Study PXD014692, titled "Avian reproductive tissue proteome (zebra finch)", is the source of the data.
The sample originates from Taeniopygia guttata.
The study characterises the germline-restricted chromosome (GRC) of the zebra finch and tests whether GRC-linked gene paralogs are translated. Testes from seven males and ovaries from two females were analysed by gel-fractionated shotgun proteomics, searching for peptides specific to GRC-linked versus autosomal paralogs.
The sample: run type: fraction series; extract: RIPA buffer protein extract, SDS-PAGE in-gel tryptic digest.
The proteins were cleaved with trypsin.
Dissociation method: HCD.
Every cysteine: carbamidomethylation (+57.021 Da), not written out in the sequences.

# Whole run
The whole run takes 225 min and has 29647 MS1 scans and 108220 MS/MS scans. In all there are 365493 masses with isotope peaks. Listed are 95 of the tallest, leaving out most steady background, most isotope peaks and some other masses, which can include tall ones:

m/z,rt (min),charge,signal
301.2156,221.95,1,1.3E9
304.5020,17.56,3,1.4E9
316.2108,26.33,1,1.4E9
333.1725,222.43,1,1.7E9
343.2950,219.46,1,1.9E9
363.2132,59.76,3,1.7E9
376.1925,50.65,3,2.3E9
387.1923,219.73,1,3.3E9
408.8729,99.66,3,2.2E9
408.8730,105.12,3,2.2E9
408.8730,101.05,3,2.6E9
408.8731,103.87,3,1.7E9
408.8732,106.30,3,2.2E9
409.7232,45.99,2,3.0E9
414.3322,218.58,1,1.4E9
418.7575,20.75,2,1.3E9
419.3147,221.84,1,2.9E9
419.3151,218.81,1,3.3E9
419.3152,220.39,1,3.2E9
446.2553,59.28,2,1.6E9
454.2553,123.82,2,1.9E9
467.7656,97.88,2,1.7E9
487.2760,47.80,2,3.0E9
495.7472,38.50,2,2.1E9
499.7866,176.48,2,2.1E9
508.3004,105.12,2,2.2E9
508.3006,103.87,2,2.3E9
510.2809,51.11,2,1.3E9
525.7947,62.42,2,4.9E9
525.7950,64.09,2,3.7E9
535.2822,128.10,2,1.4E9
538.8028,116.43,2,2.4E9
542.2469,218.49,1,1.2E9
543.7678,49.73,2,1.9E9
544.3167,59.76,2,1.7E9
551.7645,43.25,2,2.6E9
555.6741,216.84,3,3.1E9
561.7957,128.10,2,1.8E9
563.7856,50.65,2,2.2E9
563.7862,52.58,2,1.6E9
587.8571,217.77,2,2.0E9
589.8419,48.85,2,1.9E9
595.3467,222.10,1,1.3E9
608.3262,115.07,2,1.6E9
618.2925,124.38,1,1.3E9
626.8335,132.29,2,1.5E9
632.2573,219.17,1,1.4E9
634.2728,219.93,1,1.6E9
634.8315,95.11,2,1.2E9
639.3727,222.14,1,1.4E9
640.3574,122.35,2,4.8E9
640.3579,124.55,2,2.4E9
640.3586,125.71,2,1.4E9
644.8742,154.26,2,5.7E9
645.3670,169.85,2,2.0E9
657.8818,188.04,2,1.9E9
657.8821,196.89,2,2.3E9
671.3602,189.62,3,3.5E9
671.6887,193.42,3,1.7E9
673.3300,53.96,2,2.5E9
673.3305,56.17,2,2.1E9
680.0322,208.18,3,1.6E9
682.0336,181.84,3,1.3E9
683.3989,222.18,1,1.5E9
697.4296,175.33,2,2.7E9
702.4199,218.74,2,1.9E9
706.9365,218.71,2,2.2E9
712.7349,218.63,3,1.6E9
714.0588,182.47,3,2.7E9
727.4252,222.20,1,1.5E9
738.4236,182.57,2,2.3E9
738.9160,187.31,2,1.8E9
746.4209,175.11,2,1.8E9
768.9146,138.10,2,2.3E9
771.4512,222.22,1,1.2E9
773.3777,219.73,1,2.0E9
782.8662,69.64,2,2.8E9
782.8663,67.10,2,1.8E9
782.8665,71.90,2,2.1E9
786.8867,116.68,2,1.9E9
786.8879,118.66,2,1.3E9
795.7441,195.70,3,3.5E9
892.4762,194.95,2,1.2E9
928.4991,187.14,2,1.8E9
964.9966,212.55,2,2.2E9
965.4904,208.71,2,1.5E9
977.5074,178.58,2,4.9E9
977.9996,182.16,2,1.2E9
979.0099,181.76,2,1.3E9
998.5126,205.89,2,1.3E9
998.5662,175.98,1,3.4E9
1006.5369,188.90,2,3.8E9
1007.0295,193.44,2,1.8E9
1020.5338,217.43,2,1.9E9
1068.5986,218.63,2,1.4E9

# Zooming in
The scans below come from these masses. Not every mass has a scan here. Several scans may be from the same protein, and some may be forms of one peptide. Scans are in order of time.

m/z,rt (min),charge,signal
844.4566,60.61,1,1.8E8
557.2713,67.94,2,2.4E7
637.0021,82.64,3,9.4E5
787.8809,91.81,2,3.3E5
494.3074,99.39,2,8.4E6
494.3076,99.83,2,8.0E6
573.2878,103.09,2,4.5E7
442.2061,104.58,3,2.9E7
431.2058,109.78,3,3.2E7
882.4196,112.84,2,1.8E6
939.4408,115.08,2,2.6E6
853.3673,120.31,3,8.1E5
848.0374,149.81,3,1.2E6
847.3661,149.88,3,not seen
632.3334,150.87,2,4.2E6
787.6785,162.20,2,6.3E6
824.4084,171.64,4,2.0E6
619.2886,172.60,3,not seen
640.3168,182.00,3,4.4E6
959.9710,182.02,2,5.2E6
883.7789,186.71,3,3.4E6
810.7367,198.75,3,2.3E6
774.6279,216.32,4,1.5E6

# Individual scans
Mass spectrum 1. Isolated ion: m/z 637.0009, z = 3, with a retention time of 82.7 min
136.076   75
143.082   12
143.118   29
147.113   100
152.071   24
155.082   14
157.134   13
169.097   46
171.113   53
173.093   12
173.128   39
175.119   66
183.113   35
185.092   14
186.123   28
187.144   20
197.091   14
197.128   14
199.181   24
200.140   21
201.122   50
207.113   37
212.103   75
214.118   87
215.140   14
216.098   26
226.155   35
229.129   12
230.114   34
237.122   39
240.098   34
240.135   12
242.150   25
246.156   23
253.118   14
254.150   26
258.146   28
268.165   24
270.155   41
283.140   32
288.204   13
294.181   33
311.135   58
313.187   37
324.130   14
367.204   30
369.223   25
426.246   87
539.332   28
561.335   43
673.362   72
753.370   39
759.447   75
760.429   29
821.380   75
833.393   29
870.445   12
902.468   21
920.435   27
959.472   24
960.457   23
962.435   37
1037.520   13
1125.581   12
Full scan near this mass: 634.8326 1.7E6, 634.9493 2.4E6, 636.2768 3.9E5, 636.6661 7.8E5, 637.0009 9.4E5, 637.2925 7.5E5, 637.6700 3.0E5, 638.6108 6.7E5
Plausible peptides:
1. EGHPVTAEVTQPTPAVFK via the M+1 peak	90%
Protein: Sulfurtransferase (LOC116806607, A0A674HVA7)
Ion assignments: [(147.113, "y1"), (821.380, "b8"), (759.447, "y7"), (561.335, "y5"), (294.181, "y2"), (920.435, "b9"), (197.128, "y3^2"), (324.130, "b3")]

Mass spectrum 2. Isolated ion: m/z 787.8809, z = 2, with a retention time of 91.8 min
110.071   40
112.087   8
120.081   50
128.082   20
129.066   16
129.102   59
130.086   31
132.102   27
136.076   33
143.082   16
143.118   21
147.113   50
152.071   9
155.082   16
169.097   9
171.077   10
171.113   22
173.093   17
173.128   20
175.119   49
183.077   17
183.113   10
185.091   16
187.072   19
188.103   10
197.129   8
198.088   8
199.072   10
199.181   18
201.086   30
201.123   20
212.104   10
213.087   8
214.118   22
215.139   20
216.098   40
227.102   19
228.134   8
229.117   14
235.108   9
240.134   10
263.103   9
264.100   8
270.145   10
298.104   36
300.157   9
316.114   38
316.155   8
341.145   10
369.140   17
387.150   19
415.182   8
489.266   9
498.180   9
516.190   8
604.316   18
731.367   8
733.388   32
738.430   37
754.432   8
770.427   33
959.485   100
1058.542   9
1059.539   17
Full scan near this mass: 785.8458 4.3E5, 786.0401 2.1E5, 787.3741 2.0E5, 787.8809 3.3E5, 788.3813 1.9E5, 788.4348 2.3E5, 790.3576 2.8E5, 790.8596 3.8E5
Plausible peptides:
1. EADAEVPEPFAAEAK via the M+1 peak	90%
Protein: Staphylococcal nuclease domain-containing protein (SND1, A0A674G8Q1)
Ion assignments: [(959.485, "y9"), (129.102, "y1-H2O"), (120.081, "immonium F"), (147.113, "y1"), (316.114, "b3"), (298.104, "b3-H2O"), (733.388, "y7"), (130.086, "y1-NH3"), (201.086, "b2"), (201.123, "y2-NH3"), (387.150, "b4"), (1059.539, "y10 iso1"), (183.077, "b2-H2O"), (173.093, "a2"), (369.140, "b4-H2O"), (498.180, "b5-H2O"), (489.266, "y5"), (300.157, "int(AEV)"), (1058.542, "y10"), (415.182, "int(DAEV)"), (516.190, "b5")]

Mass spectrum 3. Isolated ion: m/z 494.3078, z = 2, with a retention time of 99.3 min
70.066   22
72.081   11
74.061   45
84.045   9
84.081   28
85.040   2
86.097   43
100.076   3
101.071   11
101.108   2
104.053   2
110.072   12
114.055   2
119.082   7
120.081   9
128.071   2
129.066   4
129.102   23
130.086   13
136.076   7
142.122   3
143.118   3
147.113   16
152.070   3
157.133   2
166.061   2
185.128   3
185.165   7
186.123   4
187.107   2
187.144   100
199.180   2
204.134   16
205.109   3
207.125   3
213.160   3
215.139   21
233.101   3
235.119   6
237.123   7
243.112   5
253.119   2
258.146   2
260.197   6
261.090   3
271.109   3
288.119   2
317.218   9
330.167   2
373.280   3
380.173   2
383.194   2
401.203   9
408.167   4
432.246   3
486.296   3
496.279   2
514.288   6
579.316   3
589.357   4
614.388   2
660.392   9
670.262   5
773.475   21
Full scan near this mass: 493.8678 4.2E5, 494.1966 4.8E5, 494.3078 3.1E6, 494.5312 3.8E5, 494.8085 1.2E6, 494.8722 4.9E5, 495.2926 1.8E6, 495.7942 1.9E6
Plausible peptides:
1. TILATDILK	99%
Protein: Mitochondrial nucleoid factor 1 (LOC100230361, H0YU82)
Ion assignments: [(187.144, "a2"), (74.061, "a1"), (86.097, "immonium L/I"), (84.081, "immonium K-NH3"), (129.102, "y1-H2O"), (773.475, "y7"), (215.139, "b2"), (147.113, "y1"), (130.086, "y1-NH3"), (660.392, "y6"), (401.203, "int(LATD)"), (260.197, "y2"), (589.357, "y5"), (185.128, "int(LA)"), (373.280, "y3"), (330.167, "int(TDI)"), (288.119, "int(ATD)"), (157.133, "int(LA-CO)"), (101.108, "immonium K")]

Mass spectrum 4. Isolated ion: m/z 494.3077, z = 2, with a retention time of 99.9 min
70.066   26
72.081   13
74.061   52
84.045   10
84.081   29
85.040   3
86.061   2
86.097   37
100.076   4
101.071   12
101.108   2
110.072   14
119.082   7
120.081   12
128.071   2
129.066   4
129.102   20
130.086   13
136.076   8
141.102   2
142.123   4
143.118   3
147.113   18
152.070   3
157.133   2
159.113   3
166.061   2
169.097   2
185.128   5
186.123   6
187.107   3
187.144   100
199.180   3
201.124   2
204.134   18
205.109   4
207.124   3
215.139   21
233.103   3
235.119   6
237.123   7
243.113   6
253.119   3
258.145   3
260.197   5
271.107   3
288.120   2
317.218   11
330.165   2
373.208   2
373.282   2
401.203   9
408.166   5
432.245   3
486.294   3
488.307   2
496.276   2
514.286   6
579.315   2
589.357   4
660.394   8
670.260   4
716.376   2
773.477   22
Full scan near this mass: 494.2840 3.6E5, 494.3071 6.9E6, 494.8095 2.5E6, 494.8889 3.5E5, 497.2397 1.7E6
Same precursor as scan 3. Shared peaks include scan 3's b2, y1, y2, y3, y5, y6 and y7.
Plausible peptides:
1. TILATDILK	99%
Protein: Mitochondrial nucleoid factor 1 (LOC100230361, H0YU82)
Ion assignments: [(187.144, "a2"), (74.061, "a1"), (86.097, "immonium L/I"), (84.081, "immonium K-NH3"), (773.477, "y7"), (215.139, "b2"), (129.102, "y1-H2O"), (147.113, "y1"), (130.086, "y1-NH3"), (401.203, "int(LATD)"), (660.394, "y6"), (260.197, "y2"), (185.128, "int(LA)"), (589.357, "y5"), (330.165, "int(TDI)"), (373.282, "y3"), (101.108, "immonium K"), (288.120, "int(ATD)"), (157.133, "int(LA-CO)"), (488.307, "y4")]

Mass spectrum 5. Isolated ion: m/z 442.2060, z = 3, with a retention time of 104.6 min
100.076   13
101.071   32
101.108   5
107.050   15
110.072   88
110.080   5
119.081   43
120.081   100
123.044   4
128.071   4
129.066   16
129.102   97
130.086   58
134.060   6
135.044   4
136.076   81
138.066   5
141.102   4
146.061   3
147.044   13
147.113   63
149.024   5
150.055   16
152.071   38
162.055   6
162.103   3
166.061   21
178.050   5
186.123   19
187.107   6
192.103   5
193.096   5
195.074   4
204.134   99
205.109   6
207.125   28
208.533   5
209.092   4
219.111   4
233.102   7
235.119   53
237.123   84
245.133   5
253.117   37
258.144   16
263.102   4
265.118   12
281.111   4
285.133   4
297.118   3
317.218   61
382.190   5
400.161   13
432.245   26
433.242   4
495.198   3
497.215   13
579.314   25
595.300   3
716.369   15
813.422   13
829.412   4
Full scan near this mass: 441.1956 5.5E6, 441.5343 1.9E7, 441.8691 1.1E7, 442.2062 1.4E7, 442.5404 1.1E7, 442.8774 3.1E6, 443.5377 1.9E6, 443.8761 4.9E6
Plausible peptides: none found

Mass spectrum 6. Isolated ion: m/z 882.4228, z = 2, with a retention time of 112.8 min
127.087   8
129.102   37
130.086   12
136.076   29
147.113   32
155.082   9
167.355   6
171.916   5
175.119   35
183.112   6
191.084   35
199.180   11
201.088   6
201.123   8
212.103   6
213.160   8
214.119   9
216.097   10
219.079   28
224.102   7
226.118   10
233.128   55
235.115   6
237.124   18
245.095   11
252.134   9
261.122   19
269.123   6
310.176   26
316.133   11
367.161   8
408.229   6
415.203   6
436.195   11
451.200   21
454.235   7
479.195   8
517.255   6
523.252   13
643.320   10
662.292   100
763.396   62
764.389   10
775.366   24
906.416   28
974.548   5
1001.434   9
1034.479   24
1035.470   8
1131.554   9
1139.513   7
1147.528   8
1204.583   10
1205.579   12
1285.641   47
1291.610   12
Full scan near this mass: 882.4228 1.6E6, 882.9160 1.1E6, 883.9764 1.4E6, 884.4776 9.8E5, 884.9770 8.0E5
Plausible peptides:
1. M[+15.9949]APYPGPDGVPGALDYK	80%
2. something unlisted	20%
Protein: a variant or close relative of Actinin alpha 1 (ACTN1, H0ZML6), if the peptide is right
Ion assignments: [(763.396, "y7"), (1285.641, "y13"), (129.102, "y1-H2O"), (191.084, "a2"), (147.113, "y1"), (136.076, "immonium Y"), (219.079, "b2"), (310.176, "y2"), (451.200, "a4"), (523.252, "int(PGPDGV)"), (130.086, "y1-NH3"), (316.133, "b3"), (643.320, "y13^2"), (764.389, "y15-H2O^2"), (226.118, "int(PGA)"), (252.134, "b3-CH4SO"), (155.082, "b2-CH4SO"), (1001.434, "b10"), (1131.554, "y11"), (367.161, "int(PGPD)"), (479.195, "b4")]

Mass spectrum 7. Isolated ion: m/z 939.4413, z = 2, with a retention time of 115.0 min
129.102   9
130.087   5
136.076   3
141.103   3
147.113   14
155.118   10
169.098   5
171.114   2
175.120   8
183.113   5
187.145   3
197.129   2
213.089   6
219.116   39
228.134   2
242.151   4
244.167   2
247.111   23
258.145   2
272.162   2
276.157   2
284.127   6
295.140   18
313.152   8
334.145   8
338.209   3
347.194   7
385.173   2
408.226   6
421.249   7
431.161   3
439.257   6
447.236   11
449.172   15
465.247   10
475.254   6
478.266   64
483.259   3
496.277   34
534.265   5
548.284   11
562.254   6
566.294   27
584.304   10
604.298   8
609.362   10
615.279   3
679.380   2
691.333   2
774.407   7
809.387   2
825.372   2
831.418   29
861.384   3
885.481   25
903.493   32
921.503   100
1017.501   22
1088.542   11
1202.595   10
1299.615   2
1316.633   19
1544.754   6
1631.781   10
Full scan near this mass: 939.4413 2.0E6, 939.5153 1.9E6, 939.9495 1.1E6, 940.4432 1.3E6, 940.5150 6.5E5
Plausible peptides:
1. M[+15.9949]VSDINNAWGGLEQAEK	99%
Protein: Actinin alpha 1 (ACTN1, H0ZML6)
Ion assignments: [(219.116, "a2"), (831.418, "y8"), (247.111, "b2"), (1017.501, "y9"), (1316.633, "y12"), (449.172, "b4"), (147.113, "y1"), (1088.542, "y10"), (1202.595, "y11"), (1631.781, "y15"), (129.102, "y1-H2O"), (604.298, "y5"), (334.145, "b3"), (347.194, "y3"), (774.407, "y7"), (475.254, "y4"), (1544.754, "y14"), (562.254, "b5"), (534.265, "a5"), (183.113, "b2-CH4SO"), (130.087, "y1-NH3"), (431.161, "b4-H2O"), (861.384, "b8"), (385.173, "b4-CH4SO"), (1299.615, "y12-NH3"), (228.134, "int(GGL)"), (276.157, "y2"), (258.145, "y2-H2O")]

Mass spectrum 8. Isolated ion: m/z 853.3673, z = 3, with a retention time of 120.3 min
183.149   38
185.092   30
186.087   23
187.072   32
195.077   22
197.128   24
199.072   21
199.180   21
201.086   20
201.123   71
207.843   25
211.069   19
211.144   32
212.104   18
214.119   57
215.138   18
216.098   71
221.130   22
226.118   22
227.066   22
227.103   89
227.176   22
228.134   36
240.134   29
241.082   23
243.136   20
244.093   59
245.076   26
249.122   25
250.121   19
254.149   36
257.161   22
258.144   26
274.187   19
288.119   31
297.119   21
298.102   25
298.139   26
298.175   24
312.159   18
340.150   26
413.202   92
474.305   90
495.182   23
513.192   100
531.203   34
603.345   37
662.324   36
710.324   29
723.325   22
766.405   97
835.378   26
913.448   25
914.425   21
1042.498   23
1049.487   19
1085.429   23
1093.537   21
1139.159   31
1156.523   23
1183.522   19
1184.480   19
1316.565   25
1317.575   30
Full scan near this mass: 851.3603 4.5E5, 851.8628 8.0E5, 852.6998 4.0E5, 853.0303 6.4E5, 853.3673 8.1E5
Plausible peptides:
1. EGENTPISDPEACDQM[+15.9949]YESLVR via the M+2 peak	90%
Protein: Mitochondrial nucleoid factor 1 (LOC100230361, H0YU82)
Ion assignments: [(513.192, "b5-H2O"), (766.405, "y6"), (413.202, "int(PISD)"), (474.305, "y4"), (603.345, "y5"), (531.203, "b5"), (187.072, "b2"), (288.119, "a3"), (1317.575, "y10 iso1"), (298.139, "int(PEA)"), (1316.565, "y10"), (913.448, "y7"), (298.102, "b3-H2O"), (298.175, "int(PIS)"), (1156.523, "y9"), (257.161, "y2-NH3"), (723.325, "b7-H2O"), (274.187, "y2")]

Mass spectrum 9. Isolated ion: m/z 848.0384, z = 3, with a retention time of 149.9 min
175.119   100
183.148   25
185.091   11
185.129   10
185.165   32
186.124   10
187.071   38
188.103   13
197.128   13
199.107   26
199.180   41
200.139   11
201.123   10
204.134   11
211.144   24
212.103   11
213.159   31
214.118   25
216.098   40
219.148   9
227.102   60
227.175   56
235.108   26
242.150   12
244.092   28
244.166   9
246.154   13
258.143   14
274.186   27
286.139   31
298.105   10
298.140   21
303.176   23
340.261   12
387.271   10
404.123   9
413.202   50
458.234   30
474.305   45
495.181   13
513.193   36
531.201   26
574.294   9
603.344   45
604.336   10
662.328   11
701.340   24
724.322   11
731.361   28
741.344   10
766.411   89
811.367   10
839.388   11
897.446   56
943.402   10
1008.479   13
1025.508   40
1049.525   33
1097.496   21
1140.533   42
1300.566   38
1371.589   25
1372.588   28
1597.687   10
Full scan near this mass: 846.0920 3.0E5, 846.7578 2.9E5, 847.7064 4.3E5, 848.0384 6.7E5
Plausible peptides:
1. EGENTPISDPEACDQMYESLVR via the M+2 peak	99%
Protein: Mitochondrial nucleoid factor 1 (LOC100230361, H0YU82)
Ion assignments: [(175.119, "y1"), (766.411, "y6"), (227.102, "int(PE)"), (897.446, "y7"), (413.202, "int(PISD)"), (474.305, "y4"), (603.344, "y5"), (1140.533, "y9"), (216.098, "int(NT)"), (1025.508, "y8"), (187.071, "b2"), (1300.566, "y10"), (513.193, "b5-H2O"), (185.165, "int(LV-CO)"), (213.159, "int(LV)"), (244.092, "int(EN)"), (1372.588, "y11 iso1"), (274.186, "y2"), (531.201, "b5"), (199.107, "int(TP)"), (183.148, "int(PI-CO)"), (1371.589, "y11"), (211.144, "int(PI)"), (298.140, "int(PEA)"), (1008.479, "y8-NH3"), (188.103, "int(NT-CO)"), (724.322, "b7-NH3"), (943.402, "b9"), (298.105, "b3-H2O"), (201.123, "int(IS)"), (387.271, "y3"), (1597.687, "y13"), (741.344, "b7"), (404.123, "int(CDQ)")]

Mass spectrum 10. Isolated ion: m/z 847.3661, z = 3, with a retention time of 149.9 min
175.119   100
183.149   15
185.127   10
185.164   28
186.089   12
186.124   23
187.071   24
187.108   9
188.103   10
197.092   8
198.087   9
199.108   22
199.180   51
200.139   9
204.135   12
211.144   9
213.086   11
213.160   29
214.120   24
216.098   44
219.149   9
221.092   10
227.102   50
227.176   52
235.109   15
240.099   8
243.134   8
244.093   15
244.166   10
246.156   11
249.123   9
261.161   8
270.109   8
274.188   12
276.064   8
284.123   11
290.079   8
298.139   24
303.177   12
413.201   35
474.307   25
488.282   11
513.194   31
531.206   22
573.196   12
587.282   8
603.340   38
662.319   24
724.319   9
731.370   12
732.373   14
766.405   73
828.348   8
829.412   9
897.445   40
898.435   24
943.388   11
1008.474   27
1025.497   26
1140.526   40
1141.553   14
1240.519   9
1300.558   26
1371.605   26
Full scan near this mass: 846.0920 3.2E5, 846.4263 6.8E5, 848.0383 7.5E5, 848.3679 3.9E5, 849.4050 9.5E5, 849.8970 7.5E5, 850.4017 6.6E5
Plausible peptides:
1. EGENTPISDPEACDQMYESLVR	99%
Protein: Mitochondrial nucleoid factor 1 (LOC100230361, H0YU82)
Ion assignments: [(175.119, "y1"), (766.405, "y6"), (227.102, "int(PE)"), (216.098, "int(NT)"), (897.445, "y7"), (1140.526, "y9"), (603.340, "y5"), (413.201, "int(PISD)"), (513.194, "b5-H2O"), (213.160, "int(LV)"), (185.164, "int(LV-CO)"), (1008.474, "y8-NH3"), (1025.497, "y8"), (1371.605, "y11"), (1300.558, "y10"), (474.307, "y4"), (298.139, "int(PEA)"), (187.071, "b2"), (531.206, "b5"), (199.108, "int(TP)"), (183.149, "int(PI-CO)"), (244.093, "int(EN)"), (274.188, "y2"), (573.196, "int(PEACD)"), (213.086, "int(DP)"), (943.388, "b9"), (188.103, "int(NT-CO)"), (198.087, "int(NT-H2O)"), (724.319, "b7-NH3"), (211.144, "int(PI)"), (1240.519, "b12"), (276.064, "int(CD)")]

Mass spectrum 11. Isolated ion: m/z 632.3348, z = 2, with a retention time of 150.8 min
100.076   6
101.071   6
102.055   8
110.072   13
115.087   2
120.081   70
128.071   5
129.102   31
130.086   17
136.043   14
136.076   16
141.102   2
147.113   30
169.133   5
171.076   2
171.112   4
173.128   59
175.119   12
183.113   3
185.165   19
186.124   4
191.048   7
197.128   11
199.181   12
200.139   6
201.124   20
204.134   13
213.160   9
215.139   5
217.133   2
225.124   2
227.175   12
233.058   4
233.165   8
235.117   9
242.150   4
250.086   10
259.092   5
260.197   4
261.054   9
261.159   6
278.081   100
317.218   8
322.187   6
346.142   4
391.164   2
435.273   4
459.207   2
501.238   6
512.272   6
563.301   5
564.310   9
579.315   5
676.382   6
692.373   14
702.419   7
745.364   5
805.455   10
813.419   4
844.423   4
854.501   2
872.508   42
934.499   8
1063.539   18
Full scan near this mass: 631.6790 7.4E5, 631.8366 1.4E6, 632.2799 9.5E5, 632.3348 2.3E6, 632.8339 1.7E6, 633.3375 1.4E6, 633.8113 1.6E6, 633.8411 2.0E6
Plausible peptides:
1. SIEEIQEIFR	99%
Protein: Sulfurtransferase (LOC116806607, A0A674HVA7)
Ion assignments: [(120.081, "immonium F"), (173.128, "a2"), (201.124, "b2"), (1063.539, "y8"), (692.373, "y5"), (175.119, "y1"), (805.455, "y6"), (564.310, "y4"), (102.055, "immonium E"), (934.499, "y7"), (101.071, "immonium Q"), (322.187, "y2"), (435.273, "y3"), (183.113, "b2-H2O"), (459.207, "b4")]

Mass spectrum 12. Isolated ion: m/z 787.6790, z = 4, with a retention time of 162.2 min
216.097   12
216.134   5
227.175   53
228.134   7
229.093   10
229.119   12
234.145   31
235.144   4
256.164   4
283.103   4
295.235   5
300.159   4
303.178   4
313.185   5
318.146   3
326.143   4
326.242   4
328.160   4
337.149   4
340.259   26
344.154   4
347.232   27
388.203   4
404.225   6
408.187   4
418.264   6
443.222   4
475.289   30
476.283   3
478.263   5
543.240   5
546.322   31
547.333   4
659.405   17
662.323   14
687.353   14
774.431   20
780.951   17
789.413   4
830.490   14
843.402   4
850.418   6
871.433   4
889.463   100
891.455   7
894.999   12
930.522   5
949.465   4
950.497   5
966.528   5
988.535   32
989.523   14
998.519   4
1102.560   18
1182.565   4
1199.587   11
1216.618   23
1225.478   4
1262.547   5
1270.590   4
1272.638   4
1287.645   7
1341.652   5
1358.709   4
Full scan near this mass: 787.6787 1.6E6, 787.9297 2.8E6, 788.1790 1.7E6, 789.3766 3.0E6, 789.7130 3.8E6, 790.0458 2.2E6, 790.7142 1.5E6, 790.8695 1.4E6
Plausible peptides: unknown

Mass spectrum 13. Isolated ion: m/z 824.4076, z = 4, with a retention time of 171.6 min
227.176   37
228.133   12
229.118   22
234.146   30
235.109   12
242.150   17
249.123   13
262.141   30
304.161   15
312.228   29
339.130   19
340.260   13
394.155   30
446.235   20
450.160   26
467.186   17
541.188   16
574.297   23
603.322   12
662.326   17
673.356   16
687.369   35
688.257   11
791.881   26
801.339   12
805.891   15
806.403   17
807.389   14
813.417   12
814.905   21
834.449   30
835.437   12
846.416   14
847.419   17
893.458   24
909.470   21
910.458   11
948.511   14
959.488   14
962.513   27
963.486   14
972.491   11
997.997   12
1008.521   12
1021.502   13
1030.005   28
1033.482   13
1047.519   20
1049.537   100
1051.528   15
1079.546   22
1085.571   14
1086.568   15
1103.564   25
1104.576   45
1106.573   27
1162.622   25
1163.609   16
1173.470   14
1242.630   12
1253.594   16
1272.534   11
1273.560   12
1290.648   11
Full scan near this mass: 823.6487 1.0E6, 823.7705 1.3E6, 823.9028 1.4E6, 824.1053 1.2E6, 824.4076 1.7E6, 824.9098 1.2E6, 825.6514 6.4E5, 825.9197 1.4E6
Plausible peptides:
1. DIQNTQCLLNVEHLGPGCPHVTLQFADSK via the M+3 peak	50%
2. something unlisted	50%
Protein: Staphylococcal nuclease domain-containing protein (SND1, A0A674G8Q1), if the peptide is right
Ion assignments: [(234.146, "y2"), (229.118, "b2"), (909.470, "y8"), (446.235, "y8-H2O^2"), (807.389, "y15^2"), (1242.630, "y11"), (1008.521, "y9")]

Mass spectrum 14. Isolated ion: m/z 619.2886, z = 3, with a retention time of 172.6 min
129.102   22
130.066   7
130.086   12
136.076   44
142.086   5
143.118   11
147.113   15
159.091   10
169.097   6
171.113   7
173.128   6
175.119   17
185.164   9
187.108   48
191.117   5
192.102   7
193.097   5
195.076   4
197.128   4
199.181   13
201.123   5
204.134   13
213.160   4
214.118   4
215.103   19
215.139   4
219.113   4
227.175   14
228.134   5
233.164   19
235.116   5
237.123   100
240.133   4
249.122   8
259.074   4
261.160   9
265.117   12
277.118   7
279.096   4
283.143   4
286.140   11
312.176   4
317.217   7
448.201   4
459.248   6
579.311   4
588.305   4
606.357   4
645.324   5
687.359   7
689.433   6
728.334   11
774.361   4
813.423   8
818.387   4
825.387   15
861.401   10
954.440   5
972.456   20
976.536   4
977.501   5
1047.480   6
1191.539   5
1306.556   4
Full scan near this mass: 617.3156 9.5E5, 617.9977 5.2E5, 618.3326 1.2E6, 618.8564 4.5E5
Plausible peptides:
1. DVAVYDGSWSEWFHR via the M+2 peak	90%
Protein: Sulfurtransferase (LOC116806607, A0A674HVA7)
Ion assignments: [(187.108, "a2"), (136.076, "immonium Y"), (215.103, "b2"), (175.119, "y1"), (286.140, "b3"), (861.401, "y6"), (159.091, "immonium W"), (459.248, "y3"), (1047.480, "y7"), (1191.539, "y9"), (645.324, "y4"), (312.176, "y2"), (774.361, "y5"), (1306.556, "y10")]

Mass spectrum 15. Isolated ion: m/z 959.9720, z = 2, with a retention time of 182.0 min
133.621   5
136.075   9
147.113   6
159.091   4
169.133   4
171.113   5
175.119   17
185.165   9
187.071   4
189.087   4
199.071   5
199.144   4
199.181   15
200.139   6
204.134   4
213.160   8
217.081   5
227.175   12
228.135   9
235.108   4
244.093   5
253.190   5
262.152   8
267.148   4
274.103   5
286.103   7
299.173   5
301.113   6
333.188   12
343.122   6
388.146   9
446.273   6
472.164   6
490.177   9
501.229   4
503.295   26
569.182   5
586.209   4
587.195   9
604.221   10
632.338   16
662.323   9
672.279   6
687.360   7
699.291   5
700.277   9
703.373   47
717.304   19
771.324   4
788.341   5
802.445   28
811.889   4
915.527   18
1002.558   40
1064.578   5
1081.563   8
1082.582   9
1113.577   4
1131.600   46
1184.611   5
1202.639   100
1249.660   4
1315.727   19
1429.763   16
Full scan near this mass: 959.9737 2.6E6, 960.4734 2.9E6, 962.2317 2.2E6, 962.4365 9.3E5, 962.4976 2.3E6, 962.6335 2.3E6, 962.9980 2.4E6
Plausible peptides:
1. DTSGENIAESLVAEGLASR	99%
Protein: Staphylococcal nuclease domain-containing protein (SND1, A0A674G8Q1)
Ion assignments: [(1202.639, "y12"), (703.373, "y7"), (1131.600, "y11"), (1002.558, "y10"), (802.445, "y8"), (503.295, "y5"), (1315.727, "y13"), (717.304, "b7"), (915.527, "y9"), (175.119, "y1"), (632.338, "y6"), (1429.763, "y14"), (333.188, "y3"), (604.221, "b6"), (185.165, "int(LV-CO)"), (228.135, "int(NI)"), (587.195, "b6-NH3"), (388.146, "int(SGEN)"), (490.177, "b5"), (700.277, "b7-NH3"), (262.152, "y2"), (213.160, "int(LV)"), (286.103, "b3-H2O"), (301.113, "int(GEN)"), (200.139, "int(NI-CO)"), (472.164, "b5-H2O"), (343.122, "b4-H2O"), (446.273, "y4"), (299.173, "int(NIA)"), (217.081, "b2"), (244.093, "int(EN)"), (171.113, "int(VA)"), (199.071, "b2-H2O"), (699.291, "b7-H2O"), (274.103, "int(SGE)"), (788.341, "b8"), (189.087, "a2"), (187.071, "int(GE)"), (771.324, "b8-NH3"), (586.209, "b6-H2O")]

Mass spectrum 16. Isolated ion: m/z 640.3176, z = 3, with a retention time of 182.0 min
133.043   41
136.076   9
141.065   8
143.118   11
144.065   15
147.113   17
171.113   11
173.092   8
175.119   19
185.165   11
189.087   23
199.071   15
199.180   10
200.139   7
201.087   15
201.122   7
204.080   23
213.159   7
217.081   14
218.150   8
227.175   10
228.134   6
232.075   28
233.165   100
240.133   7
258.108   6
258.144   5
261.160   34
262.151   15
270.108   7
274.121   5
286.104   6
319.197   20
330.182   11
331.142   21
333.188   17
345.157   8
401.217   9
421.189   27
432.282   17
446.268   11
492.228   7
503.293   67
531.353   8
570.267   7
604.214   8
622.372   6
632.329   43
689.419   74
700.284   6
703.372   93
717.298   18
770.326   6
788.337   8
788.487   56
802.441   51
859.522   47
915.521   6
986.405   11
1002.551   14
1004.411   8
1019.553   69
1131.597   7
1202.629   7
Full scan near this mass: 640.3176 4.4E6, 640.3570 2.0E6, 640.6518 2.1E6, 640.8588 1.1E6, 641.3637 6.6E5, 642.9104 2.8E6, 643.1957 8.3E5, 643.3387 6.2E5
The same neutral mass as scan 15, in a different charge state and at about the same time. Shared peaks include scan 15's y5, y6, y7, y8, y9, y10, y11 and y12.
Plausible peptides:
1. DTSGENIAESLVAEGLASR	99%
Protein: Staphylococcal nuclease domain-containing protein (SND1, A0A674G8Q1)
Ion assignments: [(703.372, "y7"), (503.293, "y5"), (802.441, "y8"), (632.329, "y6"), (189.087, "a2"), (175.119, "y1"), (717.298, "b7"), (333.188, "y3"), (199.071, "b2-H2O"), (262.151, "y2"), (217.081, "b2"), (1002.551, "y10"), (446.268, "y4"), (986.405, "b10-H2O"), (1004.411, "b10"), (788.337, "b8"), (604.214, "b6"), (1202.629, "y12"), (1131.597, "y11"), (915.521, "y9"), (700.284, "b7-NH3"), (286.104, "b3-H2O"), (258.108, "int(AEG)"), (770.326, "b8-H2O")]
Probably co-isolated: FLCAVGTVLTAK, 2+, precursor 640.36. Ions: y1 147.113, y2 218.150, b2 261.160, y3 319.197, b3 421.189, y4 432.282, b4 492.228, y7 689.419, y8 788.487, y9 859.522, y10 1019.553

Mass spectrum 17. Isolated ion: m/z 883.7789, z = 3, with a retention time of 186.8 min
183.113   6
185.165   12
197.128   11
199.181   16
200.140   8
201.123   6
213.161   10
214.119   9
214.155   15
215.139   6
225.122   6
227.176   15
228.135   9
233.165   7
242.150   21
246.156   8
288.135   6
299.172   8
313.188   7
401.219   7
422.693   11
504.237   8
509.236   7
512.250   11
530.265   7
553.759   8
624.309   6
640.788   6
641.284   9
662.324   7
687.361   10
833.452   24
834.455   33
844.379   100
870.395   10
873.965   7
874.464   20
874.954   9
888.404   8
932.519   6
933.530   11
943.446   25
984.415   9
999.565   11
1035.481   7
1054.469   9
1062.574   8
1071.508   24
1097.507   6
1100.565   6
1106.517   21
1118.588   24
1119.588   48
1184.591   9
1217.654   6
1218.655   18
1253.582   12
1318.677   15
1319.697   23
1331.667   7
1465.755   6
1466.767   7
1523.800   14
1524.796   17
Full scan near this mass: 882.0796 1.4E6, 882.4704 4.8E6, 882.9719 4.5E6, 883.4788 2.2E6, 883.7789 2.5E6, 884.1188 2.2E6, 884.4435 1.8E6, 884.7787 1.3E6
Plausible peptides:
1. VLPPQATEYTFAFIQVPQDEEAR	90%
Protein: Staphylococcal nuclease domain-containing protein (SND1, A0A674G8Q1)
Ion assignments: [(844.379, "y7"), (943.446, "y8"), (1071.508, "y9"), (1318.677, "b12"), (185.165, "a2"), (422.693, "y7^2"), (213.161, "b2"), (1054.469, "y9-NH3"), (1184.591, "y10"), (246.156, "y2"), (504.237, "y4"), (1466.767, "b13 iso1"), (1331.667, "y11"), (1100.565, "b10"), (1465.755, "b13")]
Probably co-isolated: QLGFTVGEVPISFVDR, 2+, precursor 882.47. Ions: b2 242.150, b3 299.172, y7 833.452, y8 932.519, y10 1118.588, y11 1217.654

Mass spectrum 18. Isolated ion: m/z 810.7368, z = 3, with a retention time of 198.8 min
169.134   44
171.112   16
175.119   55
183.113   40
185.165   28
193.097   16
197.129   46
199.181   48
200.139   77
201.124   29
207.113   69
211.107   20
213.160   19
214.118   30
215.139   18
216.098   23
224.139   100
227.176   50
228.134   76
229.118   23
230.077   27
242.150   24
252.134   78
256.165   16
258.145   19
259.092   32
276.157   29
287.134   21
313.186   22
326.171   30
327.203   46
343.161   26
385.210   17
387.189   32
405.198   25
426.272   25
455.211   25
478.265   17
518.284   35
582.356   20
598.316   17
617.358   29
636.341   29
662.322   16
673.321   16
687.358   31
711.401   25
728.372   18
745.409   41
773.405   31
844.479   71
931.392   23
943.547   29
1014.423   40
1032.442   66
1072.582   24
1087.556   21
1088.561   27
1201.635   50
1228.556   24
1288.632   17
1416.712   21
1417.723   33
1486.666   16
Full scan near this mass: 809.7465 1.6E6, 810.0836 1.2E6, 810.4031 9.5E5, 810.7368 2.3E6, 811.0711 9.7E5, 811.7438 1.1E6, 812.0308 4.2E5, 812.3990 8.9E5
Plausible peptides:
1. VWSHYEETPVEEVVQVLEEK via the M+1 peak	99%
Protein: Staphylococcal nuclease domain-containing protein (SND1, A0A674G8Q1)
Ion assignments: [(844.479, "y7"), (1032.442, "b8"), (1201.635, "y10"), (327.203, "int(VVQ)"), (745.409, "y6"), (1014.423, "b8-H2O"), (518.284, "y4"), (387.189, "y3-H2O"), (326.171, "int(PVE)"), (276.157, "y2"), (943.547, "y8"), (617.358, "y5"), (426.272, "int(VVQV)"), (455.211, "int(PVEE)"), (405.198, "y3"), (1072.582, "y9"), (1228.556, "b10"), (931.392, "b7"), (258.145, "y2-H2O"), (728.372, "y6-NH3"), (1486.666, "b12"), (673.321, "b5")]

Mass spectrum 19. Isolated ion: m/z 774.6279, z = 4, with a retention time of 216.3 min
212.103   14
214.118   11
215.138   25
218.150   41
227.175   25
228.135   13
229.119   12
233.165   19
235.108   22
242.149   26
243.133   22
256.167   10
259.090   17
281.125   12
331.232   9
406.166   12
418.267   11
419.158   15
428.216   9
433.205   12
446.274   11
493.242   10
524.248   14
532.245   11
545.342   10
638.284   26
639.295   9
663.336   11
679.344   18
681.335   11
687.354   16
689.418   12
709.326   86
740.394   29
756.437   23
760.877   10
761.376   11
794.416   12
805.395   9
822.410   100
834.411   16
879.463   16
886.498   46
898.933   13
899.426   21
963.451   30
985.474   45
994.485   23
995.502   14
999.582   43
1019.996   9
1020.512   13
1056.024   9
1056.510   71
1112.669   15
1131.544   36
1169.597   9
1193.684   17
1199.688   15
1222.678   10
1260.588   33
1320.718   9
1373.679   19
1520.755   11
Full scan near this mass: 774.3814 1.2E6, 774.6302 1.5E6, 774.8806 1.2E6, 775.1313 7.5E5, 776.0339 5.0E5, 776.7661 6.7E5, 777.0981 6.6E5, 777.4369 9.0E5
Plausible peptides:
1. ASDHLNALYAIEEFFLEHDSLCTSIAK via the M+1 peak	99%
Protein: Translation initiation factor eIF2B subunit epsilon (EIF2B5, H0ZIK9)
Ion assignments: [(822.410, "b8"), (709.326, "b7"), (1056.510, "b10"), (985.474, "b9"), (218.150, "y2"), (1131.544, "y10"), (1260.588, "y11"), (963.451, "y16^2"), (638.284, "b6"), (215.138, "int(IE-CO)"), (994.485, "y9"), (243.133, "int(IE)"), (235.108, "int(YA)"), (1373.679, "y12"), (679.344, "y6"), (259.090, "int(EE)"), (879.463, "y8"), (834.411, "y14^2"), (524.248, "b5"), (898.933, "y15^2"), (228.135, "int(LN)"), (794.416, "a8"), (418.267, "y4"), (1520.755, "y13"), (681.335, "a7"), (761.376, "y13^2 iso1"), (760.877, "y13^2"), (493.242, "b9^2"), (1169.597, "b11"), (805.395, "b8-NH3"), (331.232, "y3"), (1019.996, "y17^2")]

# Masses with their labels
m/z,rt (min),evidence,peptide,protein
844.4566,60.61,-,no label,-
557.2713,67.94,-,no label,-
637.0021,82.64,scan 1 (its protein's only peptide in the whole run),EGHPVTAEVTQPTPAVFK via the M+1 peak,Sulfurtransferase (A0A674HVA7) (rests on one peptide)
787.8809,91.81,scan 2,EADAEVPEPFAAEAK via the M+1 peak,SND1
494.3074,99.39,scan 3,TILATDILK,Mitochondrial nucleoid factor 1 (H0YU82)
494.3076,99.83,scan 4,TILATDILK,Mitochondrial nucleoid factor 1 (H0YU82)
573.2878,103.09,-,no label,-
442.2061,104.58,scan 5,no label,-
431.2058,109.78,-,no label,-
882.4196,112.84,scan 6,M[+15.9949]APYPGPDGVPGALDYK (uncertain),"a variant or close relative of ACTN1, if the peptide is right"
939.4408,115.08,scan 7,M[+15.9949]VSDINNAWGGLEQAEK,ACTN1
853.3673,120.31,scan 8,EGENTPISDPEACDQM[+15.9949]YESLVR via the M+2 peak,Mitochondrial nucleoid factor 1 (H0YU82)
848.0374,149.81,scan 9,EGENTPISDPEACDQMYESLVR via the M+2 peak,Mitochondrial nucleoid factor 1 (H0YU82)
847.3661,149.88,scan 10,EGENTPISDPEACDQMYESLVR,Mitochondrial nucleoid factor 1 (H0YU82)
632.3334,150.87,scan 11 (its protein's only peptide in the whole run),SIEEIQEIFR,Sulfurtransferase (A0A674HVA7) (rests on one peptide)
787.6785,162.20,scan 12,no label,-
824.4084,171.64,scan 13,DIQNTQCLLNVEHLGPGCPHVTLQFADSK via the M+3 peak (uncertain),"SND1, if the peptide is right"
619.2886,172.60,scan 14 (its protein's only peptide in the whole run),DVAVYDGSWSEWFHR via the M+2 peak,Sulfurtransferase (A0A674HVA7) (rests on one peptide)
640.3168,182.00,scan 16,DTSGENIAESLVAEGLASR,SND1
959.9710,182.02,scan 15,DTSGENIAESLVAEGLASR,SND1
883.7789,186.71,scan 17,VLPPQATEYTFAFIQVPQDEEAR,SND1
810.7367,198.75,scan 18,VWSHYEETPVEEVVQVLEEK via the M+1 peak,SND1
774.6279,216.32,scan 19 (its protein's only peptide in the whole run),ASDHLNALYAIEEFFLEHDSLCTSIAK via the M+1 peak,EIF2B5 (rests on one peptide)

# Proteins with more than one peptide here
- Scans 1, 11 and 14: 3 peptides of Sulfurtransferase (LOC116806607, A0A674HVA7). These scans cover residues 137-154, 222-231 and 265-279 of its 294 residues.
- Scans 2, 15, 16, 17 and 18: 4 peptides of Staphylococcal nuclease domain-containing protein (SND1, A0A674G8Q1). These scans cover residues 116-134, 233-247, 655-674 and 786-808 of its 908 residues. Scan 13 may belong here too.
- Scans 3, 4, 8, 9 and 10: 2 peptides of Mitochondrial nucleoid factor 1 (LOC100230361, H0YU82). These scans cover residues 41-62 and 90-98 of its 130 residues.